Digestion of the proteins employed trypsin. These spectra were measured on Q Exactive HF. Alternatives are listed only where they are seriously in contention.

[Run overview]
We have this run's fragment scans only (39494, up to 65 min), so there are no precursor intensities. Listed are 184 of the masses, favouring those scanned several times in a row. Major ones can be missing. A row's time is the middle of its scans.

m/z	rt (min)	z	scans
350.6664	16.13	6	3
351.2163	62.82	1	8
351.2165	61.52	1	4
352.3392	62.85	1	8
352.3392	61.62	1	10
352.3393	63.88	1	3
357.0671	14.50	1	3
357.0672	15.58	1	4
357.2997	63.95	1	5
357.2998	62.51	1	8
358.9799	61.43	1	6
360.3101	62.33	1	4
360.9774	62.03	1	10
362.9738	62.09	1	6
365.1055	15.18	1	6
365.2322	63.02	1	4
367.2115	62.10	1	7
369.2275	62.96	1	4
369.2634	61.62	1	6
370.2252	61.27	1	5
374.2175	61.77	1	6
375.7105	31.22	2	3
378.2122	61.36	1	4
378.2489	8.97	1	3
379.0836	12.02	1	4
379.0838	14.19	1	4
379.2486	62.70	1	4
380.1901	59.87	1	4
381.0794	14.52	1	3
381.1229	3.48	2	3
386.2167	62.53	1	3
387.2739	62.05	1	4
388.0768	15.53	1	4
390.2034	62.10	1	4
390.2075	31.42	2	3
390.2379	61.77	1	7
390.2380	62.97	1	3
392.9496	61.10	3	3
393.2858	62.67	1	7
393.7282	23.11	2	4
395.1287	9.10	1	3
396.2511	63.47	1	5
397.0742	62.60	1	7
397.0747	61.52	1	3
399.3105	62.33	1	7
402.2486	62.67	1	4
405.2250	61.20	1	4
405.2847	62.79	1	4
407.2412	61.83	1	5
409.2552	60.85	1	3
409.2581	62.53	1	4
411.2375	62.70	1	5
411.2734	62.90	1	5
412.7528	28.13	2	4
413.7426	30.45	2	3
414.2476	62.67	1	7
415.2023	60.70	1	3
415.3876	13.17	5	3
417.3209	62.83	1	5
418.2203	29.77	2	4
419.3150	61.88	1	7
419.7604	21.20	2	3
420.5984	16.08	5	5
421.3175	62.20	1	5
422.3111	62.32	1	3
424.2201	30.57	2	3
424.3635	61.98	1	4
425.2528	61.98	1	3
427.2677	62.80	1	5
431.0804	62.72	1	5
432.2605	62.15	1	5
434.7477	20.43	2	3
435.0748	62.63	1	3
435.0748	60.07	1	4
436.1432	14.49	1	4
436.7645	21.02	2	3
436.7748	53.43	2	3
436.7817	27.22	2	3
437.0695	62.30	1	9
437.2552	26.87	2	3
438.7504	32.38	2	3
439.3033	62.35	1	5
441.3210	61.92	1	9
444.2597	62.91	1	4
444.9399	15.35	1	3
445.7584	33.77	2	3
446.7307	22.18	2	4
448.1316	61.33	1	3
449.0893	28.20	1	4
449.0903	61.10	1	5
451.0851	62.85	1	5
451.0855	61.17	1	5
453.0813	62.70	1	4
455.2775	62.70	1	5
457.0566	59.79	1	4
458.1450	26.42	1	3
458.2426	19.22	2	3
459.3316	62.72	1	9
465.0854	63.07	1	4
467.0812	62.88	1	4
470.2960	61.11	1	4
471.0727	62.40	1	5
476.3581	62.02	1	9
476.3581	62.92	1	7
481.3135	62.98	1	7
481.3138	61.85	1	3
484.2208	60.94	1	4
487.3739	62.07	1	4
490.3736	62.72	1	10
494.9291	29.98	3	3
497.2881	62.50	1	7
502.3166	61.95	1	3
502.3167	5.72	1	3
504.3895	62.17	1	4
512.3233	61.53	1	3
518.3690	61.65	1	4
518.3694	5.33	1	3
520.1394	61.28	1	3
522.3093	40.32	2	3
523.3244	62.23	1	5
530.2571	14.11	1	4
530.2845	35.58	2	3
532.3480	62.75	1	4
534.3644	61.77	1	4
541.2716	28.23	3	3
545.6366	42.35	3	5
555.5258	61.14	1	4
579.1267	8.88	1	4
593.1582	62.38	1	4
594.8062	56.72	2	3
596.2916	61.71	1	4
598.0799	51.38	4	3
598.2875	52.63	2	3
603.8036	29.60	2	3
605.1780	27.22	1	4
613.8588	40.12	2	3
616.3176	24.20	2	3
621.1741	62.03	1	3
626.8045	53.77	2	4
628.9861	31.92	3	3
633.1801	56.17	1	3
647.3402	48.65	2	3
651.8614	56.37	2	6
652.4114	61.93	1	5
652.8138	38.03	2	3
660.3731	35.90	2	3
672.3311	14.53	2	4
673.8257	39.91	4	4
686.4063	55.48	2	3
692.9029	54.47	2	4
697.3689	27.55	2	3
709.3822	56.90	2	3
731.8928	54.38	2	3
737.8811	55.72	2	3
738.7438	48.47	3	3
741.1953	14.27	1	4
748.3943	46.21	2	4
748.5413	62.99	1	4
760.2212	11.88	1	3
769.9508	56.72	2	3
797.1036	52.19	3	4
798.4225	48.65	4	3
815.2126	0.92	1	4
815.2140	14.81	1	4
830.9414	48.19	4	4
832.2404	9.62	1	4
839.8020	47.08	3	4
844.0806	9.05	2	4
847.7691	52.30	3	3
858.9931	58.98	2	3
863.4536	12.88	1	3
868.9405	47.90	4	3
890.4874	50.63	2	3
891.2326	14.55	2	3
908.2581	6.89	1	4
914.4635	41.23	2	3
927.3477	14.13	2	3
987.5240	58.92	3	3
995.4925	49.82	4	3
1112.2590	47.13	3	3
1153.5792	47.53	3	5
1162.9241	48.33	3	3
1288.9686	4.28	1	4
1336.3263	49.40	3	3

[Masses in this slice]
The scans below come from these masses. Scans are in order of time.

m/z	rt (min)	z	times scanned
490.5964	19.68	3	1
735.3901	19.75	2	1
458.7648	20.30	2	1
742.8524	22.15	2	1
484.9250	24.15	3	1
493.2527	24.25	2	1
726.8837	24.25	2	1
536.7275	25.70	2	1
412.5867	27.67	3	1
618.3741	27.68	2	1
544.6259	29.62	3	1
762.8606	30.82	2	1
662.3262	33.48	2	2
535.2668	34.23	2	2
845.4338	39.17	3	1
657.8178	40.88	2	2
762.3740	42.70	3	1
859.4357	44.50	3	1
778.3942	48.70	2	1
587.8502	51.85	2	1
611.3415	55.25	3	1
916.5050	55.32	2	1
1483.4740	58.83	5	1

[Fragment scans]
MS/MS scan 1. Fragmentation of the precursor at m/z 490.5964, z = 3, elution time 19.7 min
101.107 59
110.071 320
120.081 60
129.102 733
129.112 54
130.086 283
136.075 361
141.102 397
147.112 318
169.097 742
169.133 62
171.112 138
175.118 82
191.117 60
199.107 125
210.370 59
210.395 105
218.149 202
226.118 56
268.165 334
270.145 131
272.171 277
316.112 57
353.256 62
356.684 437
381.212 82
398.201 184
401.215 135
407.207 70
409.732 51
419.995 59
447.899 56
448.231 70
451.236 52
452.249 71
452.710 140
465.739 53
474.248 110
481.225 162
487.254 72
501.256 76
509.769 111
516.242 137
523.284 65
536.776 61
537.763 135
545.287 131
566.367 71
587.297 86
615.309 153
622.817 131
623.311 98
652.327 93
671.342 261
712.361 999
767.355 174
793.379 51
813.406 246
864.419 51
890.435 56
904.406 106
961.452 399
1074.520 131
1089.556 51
Interpreted peaks: 147.11 is y1 | 218.15 is y2 | 381.21 is y3 | 452.25 is y4 | 523.28 is y5 | 652.33 is y6 | 767.36 is y7 | 904.41 is y8 | 452.71 is y8²⁺ | 481.23 is y9²⁺ | 1074.52 is y10 | 537.76 is y10²⁺ | 587.30 is y11²⁺ | 622.82 is y12²⁺ | 671.34 is y13²⁺ | 447.90 is y13³⁺ | 566.37 is b6 | 409.73 is b8²⁺ | 474.25 is b9²⁺ | 509.77 is b10²⁺ | 1089.56 is b11 | 545.29 is b11²⁺ | 129.10 is y1-H2O | 130.09 is y1-NH3 | 401.22 is b8-NH3²⁺ | 465.74 is b9-NH3²⁺ | 501.26 is b10-NH3²⁺ | 536.78 is b11-NH3²⁺ | 101.11 is a1 | 141.10 is int(PA-CO) | 169.10 is int(PA) | 171.11 is int(AV) | 268.17 is int(PAV) | 316.11 is int(DEA) | 110.07 is H immonium | 136.08 is Y immonium | 448.23 is y13³⁺ 13C
Peptide: KPAVLGHDEAAYAK (0.99)

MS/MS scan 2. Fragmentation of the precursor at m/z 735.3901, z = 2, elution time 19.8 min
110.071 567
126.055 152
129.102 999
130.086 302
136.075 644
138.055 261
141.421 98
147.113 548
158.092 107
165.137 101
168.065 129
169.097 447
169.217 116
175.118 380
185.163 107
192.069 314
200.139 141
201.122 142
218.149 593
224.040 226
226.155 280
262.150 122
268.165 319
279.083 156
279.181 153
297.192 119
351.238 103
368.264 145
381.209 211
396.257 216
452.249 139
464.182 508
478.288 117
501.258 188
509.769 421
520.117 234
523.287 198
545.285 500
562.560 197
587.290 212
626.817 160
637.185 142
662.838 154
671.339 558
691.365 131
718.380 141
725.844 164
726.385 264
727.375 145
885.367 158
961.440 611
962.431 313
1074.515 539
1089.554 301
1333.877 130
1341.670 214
Same neutral mass as scan 1, at another charge and at about the same time. Shared peaks include that scan's y1, y2, y3, y4, y5, y10, y11²⁺ and y13²⁺.
Interpreted peaks: 147.11 is y1 | 218.15 is y2 | 381.21 is y3 | 452.25 is y4 | 523.29 is y5 | 961.44 is y9 | 1074.52 is y10 | 587.29 is y11²⁺ | 1341.67 is y13 | 671.34 is y13²⁺ | 226.16 is b2 | 297.19 is b3 | 396.26 is b4 | 509.77 is b10²⁺ | 1089.55 is b11 | 545.29 is b11²⁺ | 626.82 is b12²⁺ | 129.10 is y1-H2O | 130.09 is y1-NH3 | 200.14 is y2-H2O | 201.12 is y2-NH3 | 662.84 is y13-NH3²⁺ | 279.18 is b3-H2O | 501.26 is b10-NH3²⁺ | 368.26 is a4 | 726.39 is p-H2O²⁺ | 169.10 is int(PA) | 268.17 is int(PAV) | 110.07 is H immonium | 136.08 is Y immonium
Peptide: KPAVLGHDEAAYAK (0.99)

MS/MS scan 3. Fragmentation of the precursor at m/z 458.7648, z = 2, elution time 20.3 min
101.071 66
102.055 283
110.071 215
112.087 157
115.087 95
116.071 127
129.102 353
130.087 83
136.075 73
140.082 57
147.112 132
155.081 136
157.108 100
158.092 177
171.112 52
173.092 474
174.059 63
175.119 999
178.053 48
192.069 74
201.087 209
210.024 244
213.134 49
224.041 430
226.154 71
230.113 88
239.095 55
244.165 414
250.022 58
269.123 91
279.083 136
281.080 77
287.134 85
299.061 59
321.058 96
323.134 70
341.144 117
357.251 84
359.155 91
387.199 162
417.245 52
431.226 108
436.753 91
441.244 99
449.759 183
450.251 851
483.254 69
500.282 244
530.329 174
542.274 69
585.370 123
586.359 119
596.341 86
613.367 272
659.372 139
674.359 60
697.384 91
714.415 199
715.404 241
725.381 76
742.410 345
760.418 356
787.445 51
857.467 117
Interpreted peaks: 175.12 is y1 | 417.25 is y3 | 530.33 is y4 | 659.37 is y5 | 760.42 is y6 | 387.20 is b3 | 500.28 is b4 | 613.37 is b5 | 742.41 is b6 | 157.11 is y1-H2O | 158.09 is y1-NH3 | 287.13 is y2-NH3 | 483.25 is b4-NH3 | 596.34 is b5-NH3 | 725.38 is b6-NH3 | 585.37 is a5 | 714.42 is a6 | 449.76 is p-H2O²⁺ | 450.25 is p-NH3²⁺ | 102.06 is E immonium | 112.09 is R-NH3 immonium
Peptide: RTELLER (0.99)

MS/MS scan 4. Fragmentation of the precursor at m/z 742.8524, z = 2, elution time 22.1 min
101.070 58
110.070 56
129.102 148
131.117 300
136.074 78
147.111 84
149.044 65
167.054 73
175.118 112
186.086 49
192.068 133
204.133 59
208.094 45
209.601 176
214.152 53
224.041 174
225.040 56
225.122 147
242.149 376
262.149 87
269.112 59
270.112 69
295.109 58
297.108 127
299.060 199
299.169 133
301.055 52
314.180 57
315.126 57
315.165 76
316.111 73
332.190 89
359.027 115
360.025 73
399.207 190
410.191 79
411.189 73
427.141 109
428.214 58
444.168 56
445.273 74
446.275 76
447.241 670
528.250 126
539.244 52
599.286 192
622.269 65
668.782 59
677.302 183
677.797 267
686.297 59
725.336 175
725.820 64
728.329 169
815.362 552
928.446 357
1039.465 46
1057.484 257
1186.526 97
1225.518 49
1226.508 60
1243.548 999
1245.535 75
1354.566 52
Interpreted peaks: 175.12 is y1 | 262.15 is y2 | 399.21 is y3 | 528.25 is y4 | 599.29 is y5 | 728.33 is y6 | 815.36 is y7 | 928.45 is y8 | 1057.48 is y9 | 1186.53 is y10 | 1243.55 is y11 | 242.15 is b2 | 299.17 is b3 | 428.21 is b4 | 1039.47 is y9-H2O | 1226.51 is y11-NH3 | 1354.57 is y12-NH3 | 677.30 is y12-H2O²⁺ | 677.80 is y12-NH3²⁺ | 225.12 is b2-NH3 | 411.19 is b4-NH3 | 539.24 is b5-H2O | 214.15 is a2 | 186.09 is int(QG) | 315.13 is int(QGE) | 316.11 is int(GEE) | 444.17 is int(QGEE) | 101.07 is Q immonium | 110.07 is H immonium
Peptide: IQGEELSEAEHSR (0.99)

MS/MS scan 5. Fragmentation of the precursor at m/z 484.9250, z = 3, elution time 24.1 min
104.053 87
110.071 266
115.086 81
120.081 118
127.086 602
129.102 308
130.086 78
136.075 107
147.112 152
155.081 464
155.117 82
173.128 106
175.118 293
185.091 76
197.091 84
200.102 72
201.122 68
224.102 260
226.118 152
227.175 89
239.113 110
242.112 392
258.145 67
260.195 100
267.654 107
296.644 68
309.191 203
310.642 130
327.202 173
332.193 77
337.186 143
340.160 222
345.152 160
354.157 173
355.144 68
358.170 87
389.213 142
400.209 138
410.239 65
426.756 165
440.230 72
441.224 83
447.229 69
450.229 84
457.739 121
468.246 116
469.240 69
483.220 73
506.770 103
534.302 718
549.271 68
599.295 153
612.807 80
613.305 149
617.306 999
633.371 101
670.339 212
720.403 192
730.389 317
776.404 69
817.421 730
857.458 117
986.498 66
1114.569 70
Interpreted peaks: 175.12 is y1 | 534.30 is y4 | 267.65 is y4²⁺ | 633.37 is y5 | 720.40 is y6 | 857.46 is y7 | 986.50 is y8 | 1114.57 is y9 | 670.34 is y11²⁺ | 447.23 is y11³⁺ | 549.27 is y9-NH3²⁺ | 612.81 is y10-H2O²⁺ | 613.31 is y10-NH3²⁺ | 450.23 is b4-NH3 | 483.22 is int(PQQE) | 110.07 is H immonium | 136.08 is Y immonium
Peptide: IPQQEHSVPYVR (0.99)

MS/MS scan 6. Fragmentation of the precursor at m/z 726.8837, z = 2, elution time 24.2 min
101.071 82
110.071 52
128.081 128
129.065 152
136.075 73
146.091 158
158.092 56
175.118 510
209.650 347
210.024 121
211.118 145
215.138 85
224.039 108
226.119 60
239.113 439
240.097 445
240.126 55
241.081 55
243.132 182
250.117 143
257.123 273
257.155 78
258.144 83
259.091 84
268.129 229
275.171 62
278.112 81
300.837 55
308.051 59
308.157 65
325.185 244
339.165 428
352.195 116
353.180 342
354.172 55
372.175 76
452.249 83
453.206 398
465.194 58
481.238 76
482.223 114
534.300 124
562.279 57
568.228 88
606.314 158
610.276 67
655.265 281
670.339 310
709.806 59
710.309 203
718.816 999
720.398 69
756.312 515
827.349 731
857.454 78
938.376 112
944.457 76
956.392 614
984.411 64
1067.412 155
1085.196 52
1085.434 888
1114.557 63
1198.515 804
Same neutral mass as scan 5, in a different charge state and at about the same time. Shared peaks include that scan's y1, y4, y6, y7, y9 and y11²⁺.
Interpreted peaks: 175.12 is y1 | 534.30 is y4 | 720.40 is y6 | 857.45 is y7 | 1114.56 is y9 | 670.34 is y11²⁺ | 158.09 is y1-NH3 | 257.16 is y2-NH3 | 352.20 is y6-NH3²⁺ | 101.07 is Q immonium | 110.07 is H immonium | 136.08 is Y immonium
Peptide: IPQQEHSVPYVR (0.90)
Likely also present: QQIEEATSDYDR/2 at m/z 727.82, with 257.12 is b2 | 453.21 is y3 | 568.23 is y4 | 655.27 is y5 | 756.31 is y6 | 827.35 is y7 | 956.39 is y8 | 1085.43 is y9 | 1198.52 is y10

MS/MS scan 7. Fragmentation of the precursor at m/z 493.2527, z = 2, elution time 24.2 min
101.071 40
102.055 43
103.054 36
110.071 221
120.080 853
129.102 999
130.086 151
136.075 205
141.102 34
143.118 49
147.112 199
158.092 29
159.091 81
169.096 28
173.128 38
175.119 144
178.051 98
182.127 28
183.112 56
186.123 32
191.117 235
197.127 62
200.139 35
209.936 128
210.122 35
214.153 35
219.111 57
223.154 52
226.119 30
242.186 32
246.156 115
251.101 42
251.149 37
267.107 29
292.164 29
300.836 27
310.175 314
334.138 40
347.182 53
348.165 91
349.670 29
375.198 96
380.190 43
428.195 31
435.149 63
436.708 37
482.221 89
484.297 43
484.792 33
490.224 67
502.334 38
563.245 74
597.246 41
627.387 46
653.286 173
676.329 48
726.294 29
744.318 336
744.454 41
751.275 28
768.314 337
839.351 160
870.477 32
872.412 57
Interpreted peaks: 147.11 is y1 | 310.18 is y2 | 482.22 is y4 | 597.25 is y5 | 744.32 is y6 | 872.41 is y7 | 436.71 is y7²⁺ | 242.19 is b2 | 676.33 is b6 | 129.10 is y1-H2O | 130.09 is y1-NH3 | 292.16 is y2-H2O | 428.20 is y7-NH3²⁺ | 435.15 is int(FDGD) | 120.08 is F immonium | 136.08 is Y immonium
Peptide: IKFDGDYK (0.99)
Likely also present: FADYDEAR/2 at m/z 493.71, with 175.12 is y1 | 219.11 is b2 | 246.16 is y2 | 334.14 is b3 | 375.20 is y3 | 490.22 is y4 | 653.29 is y5 | 768.31 is y6 | 839.35 is y7

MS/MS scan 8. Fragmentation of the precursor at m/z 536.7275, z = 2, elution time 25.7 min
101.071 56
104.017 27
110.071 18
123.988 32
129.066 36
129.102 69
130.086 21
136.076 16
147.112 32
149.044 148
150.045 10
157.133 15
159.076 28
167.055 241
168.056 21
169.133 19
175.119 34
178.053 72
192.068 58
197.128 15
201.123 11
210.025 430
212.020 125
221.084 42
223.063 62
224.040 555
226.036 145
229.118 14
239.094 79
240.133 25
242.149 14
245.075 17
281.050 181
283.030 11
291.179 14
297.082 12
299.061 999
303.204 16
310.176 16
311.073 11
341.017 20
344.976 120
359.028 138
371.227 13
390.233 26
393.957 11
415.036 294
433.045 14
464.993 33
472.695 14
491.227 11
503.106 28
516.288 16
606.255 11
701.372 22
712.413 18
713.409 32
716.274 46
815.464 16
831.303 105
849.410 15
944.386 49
Interpreted peaks: nothing assigned
Peptide: not identified

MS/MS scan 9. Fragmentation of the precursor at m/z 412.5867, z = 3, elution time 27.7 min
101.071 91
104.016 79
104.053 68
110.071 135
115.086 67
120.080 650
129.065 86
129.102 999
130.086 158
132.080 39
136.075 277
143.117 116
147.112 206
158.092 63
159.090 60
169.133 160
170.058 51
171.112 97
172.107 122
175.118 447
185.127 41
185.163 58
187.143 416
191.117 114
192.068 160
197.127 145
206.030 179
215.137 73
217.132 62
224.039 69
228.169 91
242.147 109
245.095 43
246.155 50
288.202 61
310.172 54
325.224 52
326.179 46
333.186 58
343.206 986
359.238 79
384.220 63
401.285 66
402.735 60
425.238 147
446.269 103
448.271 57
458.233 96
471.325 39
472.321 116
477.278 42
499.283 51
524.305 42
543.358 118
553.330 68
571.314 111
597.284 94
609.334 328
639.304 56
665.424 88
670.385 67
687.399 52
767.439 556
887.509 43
Interpreted peaks: 175.12 is y1 | 246.16 is y2 | 343.21 is y3 | 172.11 is y3²⁺ | 458.23 is y4 | 571.31 is y5 | 670.39 is y6 | 767.44 is y7 | 384.22 is y7²⁺ | 448.27 is y8²⁺ | 129.07 is b2 | 242.15 is b3 | 665.42 is b7 | 158.09 is y1-NH3 | 326.18 is y3-NH3 | 101.07 is a2 | 325.22 is int(VKP) | 425.24 is int(PVLD)
Peptide: AGIVKPVLDPAR (0.99)

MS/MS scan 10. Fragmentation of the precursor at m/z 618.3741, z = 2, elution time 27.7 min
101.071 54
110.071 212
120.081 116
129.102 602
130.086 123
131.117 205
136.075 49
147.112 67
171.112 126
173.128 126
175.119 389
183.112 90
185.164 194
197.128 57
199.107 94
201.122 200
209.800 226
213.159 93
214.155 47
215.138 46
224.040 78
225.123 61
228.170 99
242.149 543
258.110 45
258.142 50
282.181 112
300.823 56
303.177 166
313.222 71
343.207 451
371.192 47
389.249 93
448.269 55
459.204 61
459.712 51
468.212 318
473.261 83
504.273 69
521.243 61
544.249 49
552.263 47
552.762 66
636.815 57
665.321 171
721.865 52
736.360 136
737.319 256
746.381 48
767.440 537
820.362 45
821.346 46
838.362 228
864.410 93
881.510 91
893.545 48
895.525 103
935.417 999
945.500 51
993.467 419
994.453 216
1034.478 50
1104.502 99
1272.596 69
The same neutral mass as scan 9, at another charge and at about the same time. Recurring here: that scan's b3, y1, y3, y7 and y8²⁺.
Interpreted peaks: 175.12 is y1 | 343.21 is y3 | 767.44 is y7 | 895.53 is y8 | 448.27 is y8²⁺ | 242.15 is b3 | 893.55 is b9 | 101.07 is a2 | 214.16 is a3
Peptide: AGIVKPVLDPAR (0.90)

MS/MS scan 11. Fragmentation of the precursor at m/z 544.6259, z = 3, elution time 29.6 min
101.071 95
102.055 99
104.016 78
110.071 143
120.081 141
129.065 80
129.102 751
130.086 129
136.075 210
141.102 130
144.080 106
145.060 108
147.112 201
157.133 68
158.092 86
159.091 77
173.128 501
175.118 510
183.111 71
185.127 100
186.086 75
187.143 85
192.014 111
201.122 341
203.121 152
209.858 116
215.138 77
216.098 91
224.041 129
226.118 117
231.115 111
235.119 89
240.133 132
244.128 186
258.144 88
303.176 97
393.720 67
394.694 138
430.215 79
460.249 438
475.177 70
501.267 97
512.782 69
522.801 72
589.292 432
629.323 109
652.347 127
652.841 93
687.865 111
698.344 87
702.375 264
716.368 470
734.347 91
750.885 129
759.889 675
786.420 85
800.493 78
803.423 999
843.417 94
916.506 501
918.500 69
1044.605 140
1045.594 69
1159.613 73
Interpreted peaks: 175.12 is y1 | 460.25 is y4 | 589.29 is y5 | 702.38 is y6 | 803.42 is y7 | 916.51 is y8 | 1044.61 is y9 | 522.80 is y9²⁺ | 652.35 is y12²⁺ | 687.87 is y13²⁺ | 759.89 is y15²⁺ | 201.12 is b2 | 258.14 is b3 | 158.09 is y1-NH3 | 750.89 is y15-H2O²⁺ | 183.11 is b2-H2O | 240.13 is b3-H2O | 698.34 is b8-H2O | 173.13 is a2 | 101.07 is int(GA-CO) | 129.07 is int(GA) | 145.06 is int(SG) | 186.09 is int(GAG) | 187.14 is int(IT-CO) | 215.14 is int(IT) | 216.10 is int(SGA) | 244.13 is int(DK) | 102.06 is E immonium
Peptide: ISGAGSDKITIEGVER (0.99)

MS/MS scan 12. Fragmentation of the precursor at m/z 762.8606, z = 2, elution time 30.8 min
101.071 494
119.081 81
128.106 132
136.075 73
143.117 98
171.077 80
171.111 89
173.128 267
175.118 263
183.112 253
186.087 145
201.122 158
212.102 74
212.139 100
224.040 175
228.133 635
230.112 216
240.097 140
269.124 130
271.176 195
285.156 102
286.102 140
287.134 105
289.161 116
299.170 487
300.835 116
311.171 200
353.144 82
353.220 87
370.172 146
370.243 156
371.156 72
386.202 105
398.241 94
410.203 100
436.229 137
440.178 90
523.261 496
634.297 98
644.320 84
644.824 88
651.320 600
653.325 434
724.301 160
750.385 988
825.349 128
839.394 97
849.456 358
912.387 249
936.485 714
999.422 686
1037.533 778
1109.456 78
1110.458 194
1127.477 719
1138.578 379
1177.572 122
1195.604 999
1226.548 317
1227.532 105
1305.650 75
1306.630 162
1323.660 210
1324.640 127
Interpreted peaks: 175.12 is y1 | 724.30 is y6 | 825.35 is y7 | 912.39 is y8 | 999.42 is y9 | 1127.48 is y10 | 1226.55 is y11 | 228.13 is b3 | 299.17 is b4 | 398.24 is b5 | 287.13 is y2-NH3 | 1109.46 is y10-H2O | 1110.46 is y10-NH3 | 271.18 is a4 | 370.24 is a5 | 101.07 is Q immonium
Peptide: GGLAVQSSTGTMMER (0.99)
Likely also present: VTQGTTSVVQSFNR/2 at m/z 762.39, with 201.12 is b2 | 289.16 is y2 | 386.20 is b4 | 436.23 is y3 | 523.26 is y4 | 651.32 is y5 | 750.39 is y6 | 849.46 is y7 | 936.49 is y8 | 1037.53 is y9 | 1138.58 is y10 | 1195.60 is y11 | 1323.66 is y12

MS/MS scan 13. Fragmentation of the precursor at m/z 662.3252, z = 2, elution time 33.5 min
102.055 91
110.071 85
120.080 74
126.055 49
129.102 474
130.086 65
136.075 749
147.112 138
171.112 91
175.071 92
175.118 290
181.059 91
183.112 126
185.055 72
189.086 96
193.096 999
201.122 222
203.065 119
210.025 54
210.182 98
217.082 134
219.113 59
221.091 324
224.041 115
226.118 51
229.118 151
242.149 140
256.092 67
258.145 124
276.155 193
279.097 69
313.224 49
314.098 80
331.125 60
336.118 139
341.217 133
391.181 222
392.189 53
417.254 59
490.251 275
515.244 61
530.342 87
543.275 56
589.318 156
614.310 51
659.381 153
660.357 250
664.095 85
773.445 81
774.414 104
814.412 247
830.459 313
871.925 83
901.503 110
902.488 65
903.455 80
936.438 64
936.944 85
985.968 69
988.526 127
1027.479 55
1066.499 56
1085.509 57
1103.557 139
Interpreted peaks: 147.11 is y1 | 276.16 is y2 | 391.18 is y3 | 490.25 is y4 | 589.32 is y5 | 660.36 is y6 | 773.45 is y7 | 830.46 is y8 | 901.50 is y9 | 988.53 is y10 | 1103.56 is y11 | 221.09 is b2 | 336.12 is b3 | 129.10 is y1-H2O | 130.09 is y1-NH3 | 258.15 is y2-H2O | 543.28 is y11-H2O²⁺ | 193.10 is a2 | 171.11 is int(GL) | 175.07 is int(DS-CO) | 185.06 is int(DS-H2O) | 203.07 is int(DS) | 242.15 is int(AGL) | 279.10 is int(YD) | 331.13 is int(DSAG) | 341.22 is int(GLAV) | 102.06 is E immonium | 136.08 is Y immonium
Peptide: GYDSAGLAVVDEK (0.99)

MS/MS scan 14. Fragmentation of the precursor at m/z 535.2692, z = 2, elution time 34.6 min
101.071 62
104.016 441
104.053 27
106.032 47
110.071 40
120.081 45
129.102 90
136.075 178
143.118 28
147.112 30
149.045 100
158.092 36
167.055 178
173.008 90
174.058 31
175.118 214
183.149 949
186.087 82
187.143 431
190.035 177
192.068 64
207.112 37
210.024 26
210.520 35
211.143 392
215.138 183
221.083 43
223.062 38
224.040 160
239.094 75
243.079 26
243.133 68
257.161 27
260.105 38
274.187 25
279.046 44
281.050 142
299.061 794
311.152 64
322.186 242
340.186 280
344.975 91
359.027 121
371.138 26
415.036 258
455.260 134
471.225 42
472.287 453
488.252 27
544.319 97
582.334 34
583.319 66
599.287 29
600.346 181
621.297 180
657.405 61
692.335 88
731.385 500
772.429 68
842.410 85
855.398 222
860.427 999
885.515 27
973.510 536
Interpreted peaks: 175.12 is y1 | 322.19 is y2 | 621.30 is y5 | 311.15 is y5²⁺ | 692.34 is y6 | 855.40 is y7 | 215.14 is b2 | 158.09 is y1-NH3 | 187.14 is a2 | 120.08 is F immonium | 136.08 is Y immonium
Peptide: TLYAPSDFR (0.99)

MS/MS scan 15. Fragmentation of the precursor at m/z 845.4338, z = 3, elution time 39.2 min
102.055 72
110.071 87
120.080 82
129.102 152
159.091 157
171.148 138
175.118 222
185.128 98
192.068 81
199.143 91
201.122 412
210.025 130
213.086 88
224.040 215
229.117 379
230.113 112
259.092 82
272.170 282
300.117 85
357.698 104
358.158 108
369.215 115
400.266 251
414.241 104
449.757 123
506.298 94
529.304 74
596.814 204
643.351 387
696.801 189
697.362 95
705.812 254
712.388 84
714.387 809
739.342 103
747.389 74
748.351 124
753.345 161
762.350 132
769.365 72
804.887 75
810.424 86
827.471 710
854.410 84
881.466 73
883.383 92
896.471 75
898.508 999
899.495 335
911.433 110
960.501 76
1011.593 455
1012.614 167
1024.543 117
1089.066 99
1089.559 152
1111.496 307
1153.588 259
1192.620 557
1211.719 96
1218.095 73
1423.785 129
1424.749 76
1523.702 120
Interpreted peaks: 175.12 is y1 | 272.17 is y2 | 400.27 is y3 | 529.30 is y4 | 643.35 is y5 | 714.39 is y6 | 357.70 is y6²⁺ | 827.47 is y7 | 414.24 is y7²⁺ | 898.51 is y8 | 449.76 is y8²⁺ | 1011.59 is y9 | 506.30 is y9²⁺ | 1423.79 is y13 | 1024.54 is y18²⁺ | 1089.07 is y19²⁺ | 1153.59 is y20²⁺ | 1218.10 is y21²⁺ | 229.12 is b2 | 358.16 is b3 | 1111.50 is b9 | 705.81 is b12²⁺ | 1523.70 is b13 | 762.35 is b13²⁺ | 854.41 is b15²⁺ | 697.36 is y6-NH3 | 696.80 is b12-H2O²⁺ | 753.35 is b13-H2O²⁺ | 201.12 is a2 | 185.13 is int(LA) | 213.09 is int(PD) | 259.09 is int(EE) | 300.12 is int(PDS) | 102.06 is E immonium | 1089.56 is y19²⁺ 13C
Peptide: VEEEQQRPDPDSLLALANEKPR (0.99)

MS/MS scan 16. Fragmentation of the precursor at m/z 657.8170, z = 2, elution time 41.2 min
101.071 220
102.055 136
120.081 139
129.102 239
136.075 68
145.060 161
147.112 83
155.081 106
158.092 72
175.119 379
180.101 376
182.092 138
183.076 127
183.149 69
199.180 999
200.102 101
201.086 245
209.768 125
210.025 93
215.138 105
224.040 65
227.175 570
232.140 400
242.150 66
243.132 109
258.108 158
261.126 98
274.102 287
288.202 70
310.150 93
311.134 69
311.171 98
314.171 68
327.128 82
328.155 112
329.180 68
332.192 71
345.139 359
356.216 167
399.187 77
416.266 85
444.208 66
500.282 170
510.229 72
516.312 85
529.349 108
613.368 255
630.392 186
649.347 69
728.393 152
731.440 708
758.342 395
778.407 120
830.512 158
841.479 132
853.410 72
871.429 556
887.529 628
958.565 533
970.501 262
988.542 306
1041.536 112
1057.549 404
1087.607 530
Interpreted peaks: 175.12 is y1 | 232.14 is y2 | 510.23 is y4 | 758.34 is y6 | 871.43 is y7 | 970.50 is y8 | 1041.54 is y9 | 145.06 is b2 | 274.10 is b3 | 345.14 is b4 | 444.21 is b5 | 158.09 is y1-NH3 | 853.41 is y7-H2O | 327.13 is b4-H2O | 258.11 is int(GEA) | 102.06 is E immonium | 120.08 is F immonium | 136.08 is Y immonium
Peptide: SGEAVLTFYDGR (0.99)
Likely also present: LLEAGVTTIQLR/2 at m/z 657.39, with 227.18 is b2 | 288.20 is y2 | 356.22 is b3 | 630.39 is y5 | 731.44 is y6 | 830.51 is y7 | 887.53 is y8 | 958.57 is y9 | 1087.61 is y10

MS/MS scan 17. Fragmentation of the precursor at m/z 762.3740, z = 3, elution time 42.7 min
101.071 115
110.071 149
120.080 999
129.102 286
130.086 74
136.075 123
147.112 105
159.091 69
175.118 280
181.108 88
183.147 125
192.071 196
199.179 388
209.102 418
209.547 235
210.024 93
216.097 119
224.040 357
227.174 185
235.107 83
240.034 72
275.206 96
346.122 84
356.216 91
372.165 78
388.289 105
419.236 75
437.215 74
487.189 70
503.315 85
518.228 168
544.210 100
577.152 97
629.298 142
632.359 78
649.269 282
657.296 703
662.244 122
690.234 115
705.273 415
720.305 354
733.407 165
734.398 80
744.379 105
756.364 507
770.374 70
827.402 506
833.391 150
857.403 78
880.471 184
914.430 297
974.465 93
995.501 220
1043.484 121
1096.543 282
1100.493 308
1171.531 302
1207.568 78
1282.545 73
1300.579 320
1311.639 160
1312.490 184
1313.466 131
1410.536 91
Interpreted peaks: 147.11 is y1 | 275.21 is y2 | 388.29 is y3 | 503.32 is y4 | 632.36 is y5 | 733.41 is y6 | 880.47 is y7 | 995.50 is y8 | 1096.54 is y9 | 1311.64 is y11 | 209.10 is b2 | 372.17 is b3 | 487.19 is b4 | 544.21 is b5 | 657.30 is b6 | 756.36 is b7 | 827.40 is b8 | 974.47 is b9 | 129.10 is y1-H2O | 130.09 is y1-NH3 | 1207.57 is y10-NH3 | 1043.48 is b10-H2O | 181.11 is a2 | 629.30 is a6 | 216.10 is int(SQ) | 235.11 is int(FS) | 346.12 is int(TED) | 101.07 is Q immonium | 110.07 is H immonium | 120.08 is F immonium | 136.08 is Y immonium
Peptide: AHYDGIVAFSQTDFTEDLKK (0.99)

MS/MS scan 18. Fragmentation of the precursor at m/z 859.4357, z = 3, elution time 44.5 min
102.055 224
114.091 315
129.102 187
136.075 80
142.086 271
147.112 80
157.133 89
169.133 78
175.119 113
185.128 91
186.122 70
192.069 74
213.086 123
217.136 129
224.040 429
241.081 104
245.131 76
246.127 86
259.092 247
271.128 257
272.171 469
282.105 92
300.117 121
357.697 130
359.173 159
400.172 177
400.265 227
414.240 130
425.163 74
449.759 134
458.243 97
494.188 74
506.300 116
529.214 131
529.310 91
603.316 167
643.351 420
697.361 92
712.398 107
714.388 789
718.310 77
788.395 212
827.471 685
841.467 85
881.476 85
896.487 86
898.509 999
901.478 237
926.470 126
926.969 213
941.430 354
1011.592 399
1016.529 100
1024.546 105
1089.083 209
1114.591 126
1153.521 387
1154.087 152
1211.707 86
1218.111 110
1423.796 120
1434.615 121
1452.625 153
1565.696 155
Relative to scan 15, this peptide measures about 42.01 Da heavier. The peaks in common include scan 15's y7²⁺, y8, y8²⁺, y9, y9²⁺, y13, y18²⁺ and y21²⁺. Moved by the same mass: scan 15's b2 to 271.13, b3 to 400.17, b13 to 1565.70.
Interpreted peaks: 175.12 is y1 | 272.17 is y2 | 400.27 is y3 | 529.31 is y4 | 643.35 is y5 | 714.39 is y6 | 357.70 is y6²⁺ | 827.47 is y7 | 414.24 is y7²⁺ | 898.51 is y8 | 449.76 is y8²⁺ | 1011.59 is y9 | 506.30 is y9²⁺ | 1211.71 is y11 | 1423.80 is y13 | 712.40 is y13²⁺ | 896.49 is y16²⁺ | 1024.55 is y18²⁺ | 1218.11 is y21²⁺ | 142.09 is b1 | 271.13 is b2 | 400.17 is b3 | 529.21 is b4 | 941.43 is b7 | 1452.63 is b12 | 1565.70 is b13 | 697.36 is y6-NH3 | 881.48 is y8-NH3 | 1434.62 is b12-H2O | 114.09 is a1 | 157.13 is int(LA-CO) | 185.13 is int(LA) | 213.09 is int(PD) | 241.08 is int(EE-H2O) | 259.09 is int(EE) | 300.12 is int(PDS) | 425.16 is int(PDPD) | 102.06 is E immonium
Peptide: [+42.0106]-VEEEQQRPDPDSLLALANEKPR (0.99)

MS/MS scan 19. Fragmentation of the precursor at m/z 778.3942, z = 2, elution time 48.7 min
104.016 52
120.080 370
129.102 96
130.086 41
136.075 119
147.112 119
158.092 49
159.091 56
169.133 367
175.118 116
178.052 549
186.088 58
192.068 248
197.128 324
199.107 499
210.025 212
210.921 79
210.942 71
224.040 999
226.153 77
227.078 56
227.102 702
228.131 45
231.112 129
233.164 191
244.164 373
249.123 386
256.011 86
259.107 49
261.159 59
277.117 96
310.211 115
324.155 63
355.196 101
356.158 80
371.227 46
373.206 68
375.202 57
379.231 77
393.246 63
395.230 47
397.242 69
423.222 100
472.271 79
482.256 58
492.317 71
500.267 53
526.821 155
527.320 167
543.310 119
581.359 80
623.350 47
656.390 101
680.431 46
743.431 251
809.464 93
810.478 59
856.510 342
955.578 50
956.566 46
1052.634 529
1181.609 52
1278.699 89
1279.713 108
Interpreted peaks: 147.11 is y1 | 393.25 is y3 | 492.32 is y4 | 623.35 is y5 | 261.16 is b2 | 375.20 is b3 | 129.10 is y1-H2O | 130.09 is y1-NH3 | 233.16 is a2 | 120.08 is F immonium
Peptide: FINAASAEEMVFVK (0.90)

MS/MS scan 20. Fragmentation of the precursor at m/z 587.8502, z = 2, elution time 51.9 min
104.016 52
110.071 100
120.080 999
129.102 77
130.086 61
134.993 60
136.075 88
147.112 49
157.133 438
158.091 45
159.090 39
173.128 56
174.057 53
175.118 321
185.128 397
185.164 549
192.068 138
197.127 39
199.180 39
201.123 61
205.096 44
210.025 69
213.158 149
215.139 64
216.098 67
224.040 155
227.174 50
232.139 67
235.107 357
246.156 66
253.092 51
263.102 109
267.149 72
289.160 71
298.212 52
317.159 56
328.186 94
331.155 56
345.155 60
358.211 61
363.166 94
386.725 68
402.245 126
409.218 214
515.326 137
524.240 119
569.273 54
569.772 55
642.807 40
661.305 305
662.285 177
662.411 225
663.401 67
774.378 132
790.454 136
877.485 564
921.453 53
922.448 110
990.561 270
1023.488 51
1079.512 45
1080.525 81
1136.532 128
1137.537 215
Interpreted peaks: 175.12 is y1 | 289.16 is y2 | 402.25 is y3 | 515.33 is y4 | 790.45 is y6 | 877.49 is y7 | 990.56 is y8 | 185.13 is b2 | 298.21 is b3 | 158.09 is y1-NH3 | 157.13 is a2 | 173.13 is int(LS-CO) | 199.18 is int(LL-CO) | 201.12 is int(LS) | 216.10 is int(SQ) | 227.17 is int(LL) | 345.16 is int(SQF-H2O) | 363.17 is int(SQF) | 120.08 is F immonium
Peptide: ALLSQFLLNR (0.99)

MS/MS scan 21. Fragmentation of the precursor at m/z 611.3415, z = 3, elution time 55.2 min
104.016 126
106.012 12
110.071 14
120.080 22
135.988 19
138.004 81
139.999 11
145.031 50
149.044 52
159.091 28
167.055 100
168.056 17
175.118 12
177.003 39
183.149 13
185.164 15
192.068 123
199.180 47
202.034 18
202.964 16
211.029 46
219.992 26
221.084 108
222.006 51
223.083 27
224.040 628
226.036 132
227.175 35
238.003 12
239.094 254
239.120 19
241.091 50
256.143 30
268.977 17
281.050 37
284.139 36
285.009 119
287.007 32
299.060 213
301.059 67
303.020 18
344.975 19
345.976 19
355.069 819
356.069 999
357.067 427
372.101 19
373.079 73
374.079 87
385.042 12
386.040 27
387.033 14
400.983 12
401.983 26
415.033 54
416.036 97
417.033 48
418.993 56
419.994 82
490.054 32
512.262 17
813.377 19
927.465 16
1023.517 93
Interpreted peaks: 175.12 is y1 | 813.38 is y7 | 1023.52 is y9 | 512.26 is y9²⁺ | 227.18 is b2 | 199.18 is a2 | 110.07 is H immonium | 159.09 is W immonium
Peptide: LLVLSPWPLGLDDTHR (0.85)

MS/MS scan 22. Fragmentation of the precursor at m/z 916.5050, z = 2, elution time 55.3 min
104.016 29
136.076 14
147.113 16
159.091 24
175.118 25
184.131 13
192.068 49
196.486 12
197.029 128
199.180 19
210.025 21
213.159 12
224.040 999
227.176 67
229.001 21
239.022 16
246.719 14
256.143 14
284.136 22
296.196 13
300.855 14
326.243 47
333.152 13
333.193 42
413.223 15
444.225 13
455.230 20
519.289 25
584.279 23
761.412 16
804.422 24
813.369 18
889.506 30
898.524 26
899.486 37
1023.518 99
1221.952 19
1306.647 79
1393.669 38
Same neutral mass as scan 21, in a different charge state and at about the same time. Recurring here: that scan's b2, y1 and y9.
Interpreted peaks: 175.12 is y1 | 413.22 is y3 | 1023.52 is y9 | 1306.65 is y11 | 1393.67 is y12 | 227.18 is b2 | 326.24 is b3 | 199.18 is a2 | 159.09 is W immonium
Peptide: LLVLSPWPLGLDDTHR (0.99)

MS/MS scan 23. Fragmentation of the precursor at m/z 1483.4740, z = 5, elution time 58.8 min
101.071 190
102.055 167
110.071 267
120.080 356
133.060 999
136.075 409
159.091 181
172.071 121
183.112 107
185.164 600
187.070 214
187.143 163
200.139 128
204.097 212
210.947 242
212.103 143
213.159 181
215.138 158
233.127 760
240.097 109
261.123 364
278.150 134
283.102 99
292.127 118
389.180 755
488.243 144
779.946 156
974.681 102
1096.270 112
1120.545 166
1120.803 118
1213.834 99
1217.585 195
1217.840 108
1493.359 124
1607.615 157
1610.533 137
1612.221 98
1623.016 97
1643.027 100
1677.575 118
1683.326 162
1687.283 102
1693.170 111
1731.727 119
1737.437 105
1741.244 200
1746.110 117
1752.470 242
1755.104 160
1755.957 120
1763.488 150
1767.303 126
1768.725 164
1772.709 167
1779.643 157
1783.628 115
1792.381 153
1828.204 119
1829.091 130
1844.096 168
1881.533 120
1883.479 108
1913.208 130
Interpreted peaks: nothing assigned
Peptide: none found

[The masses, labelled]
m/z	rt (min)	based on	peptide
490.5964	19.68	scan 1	KPAVLGHDEAAYAK
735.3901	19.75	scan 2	KPAVLGHDEAAYAK
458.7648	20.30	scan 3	RTELLER
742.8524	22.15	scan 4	IQGEELSEAEHSR
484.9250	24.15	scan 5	IPQQEHSVPYVR
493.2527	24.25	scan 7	IKFDGDYK
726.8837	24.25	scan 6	IPQQEHSVPYVR
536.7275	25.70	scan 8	unlabelled
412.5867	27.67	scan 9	AGIVKPVLDPAR
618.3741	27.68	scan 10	AGIVKPVLDPAR
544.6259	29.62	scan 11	ISGAGSDKITIEGVER
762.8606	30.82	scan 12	GGLAVQSSTGTMMER
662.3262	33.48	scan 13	GYDSAGLAVVDEK
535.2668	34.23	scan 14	TLYAPSDFR
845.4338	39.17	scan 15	VEEEQQRPDPDSLLALANEKPR
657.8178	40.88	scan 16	SGEAVLTFYDGR
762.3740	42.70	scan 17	AHYDGIVAFSQTDFTEDLKK
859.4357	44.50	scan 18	[+42.0106]-VEEEQQRPDPDSLLALANEKPR
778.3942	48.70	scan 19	FINAASAEEMVFVK
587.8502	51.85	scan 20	ALLSQFLLNR
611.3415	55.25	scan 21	LLVLSPWPLGLDDTHR
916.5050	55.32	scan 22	LLVLSPWPLGLDDTHR
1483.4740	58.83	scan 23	unlabelled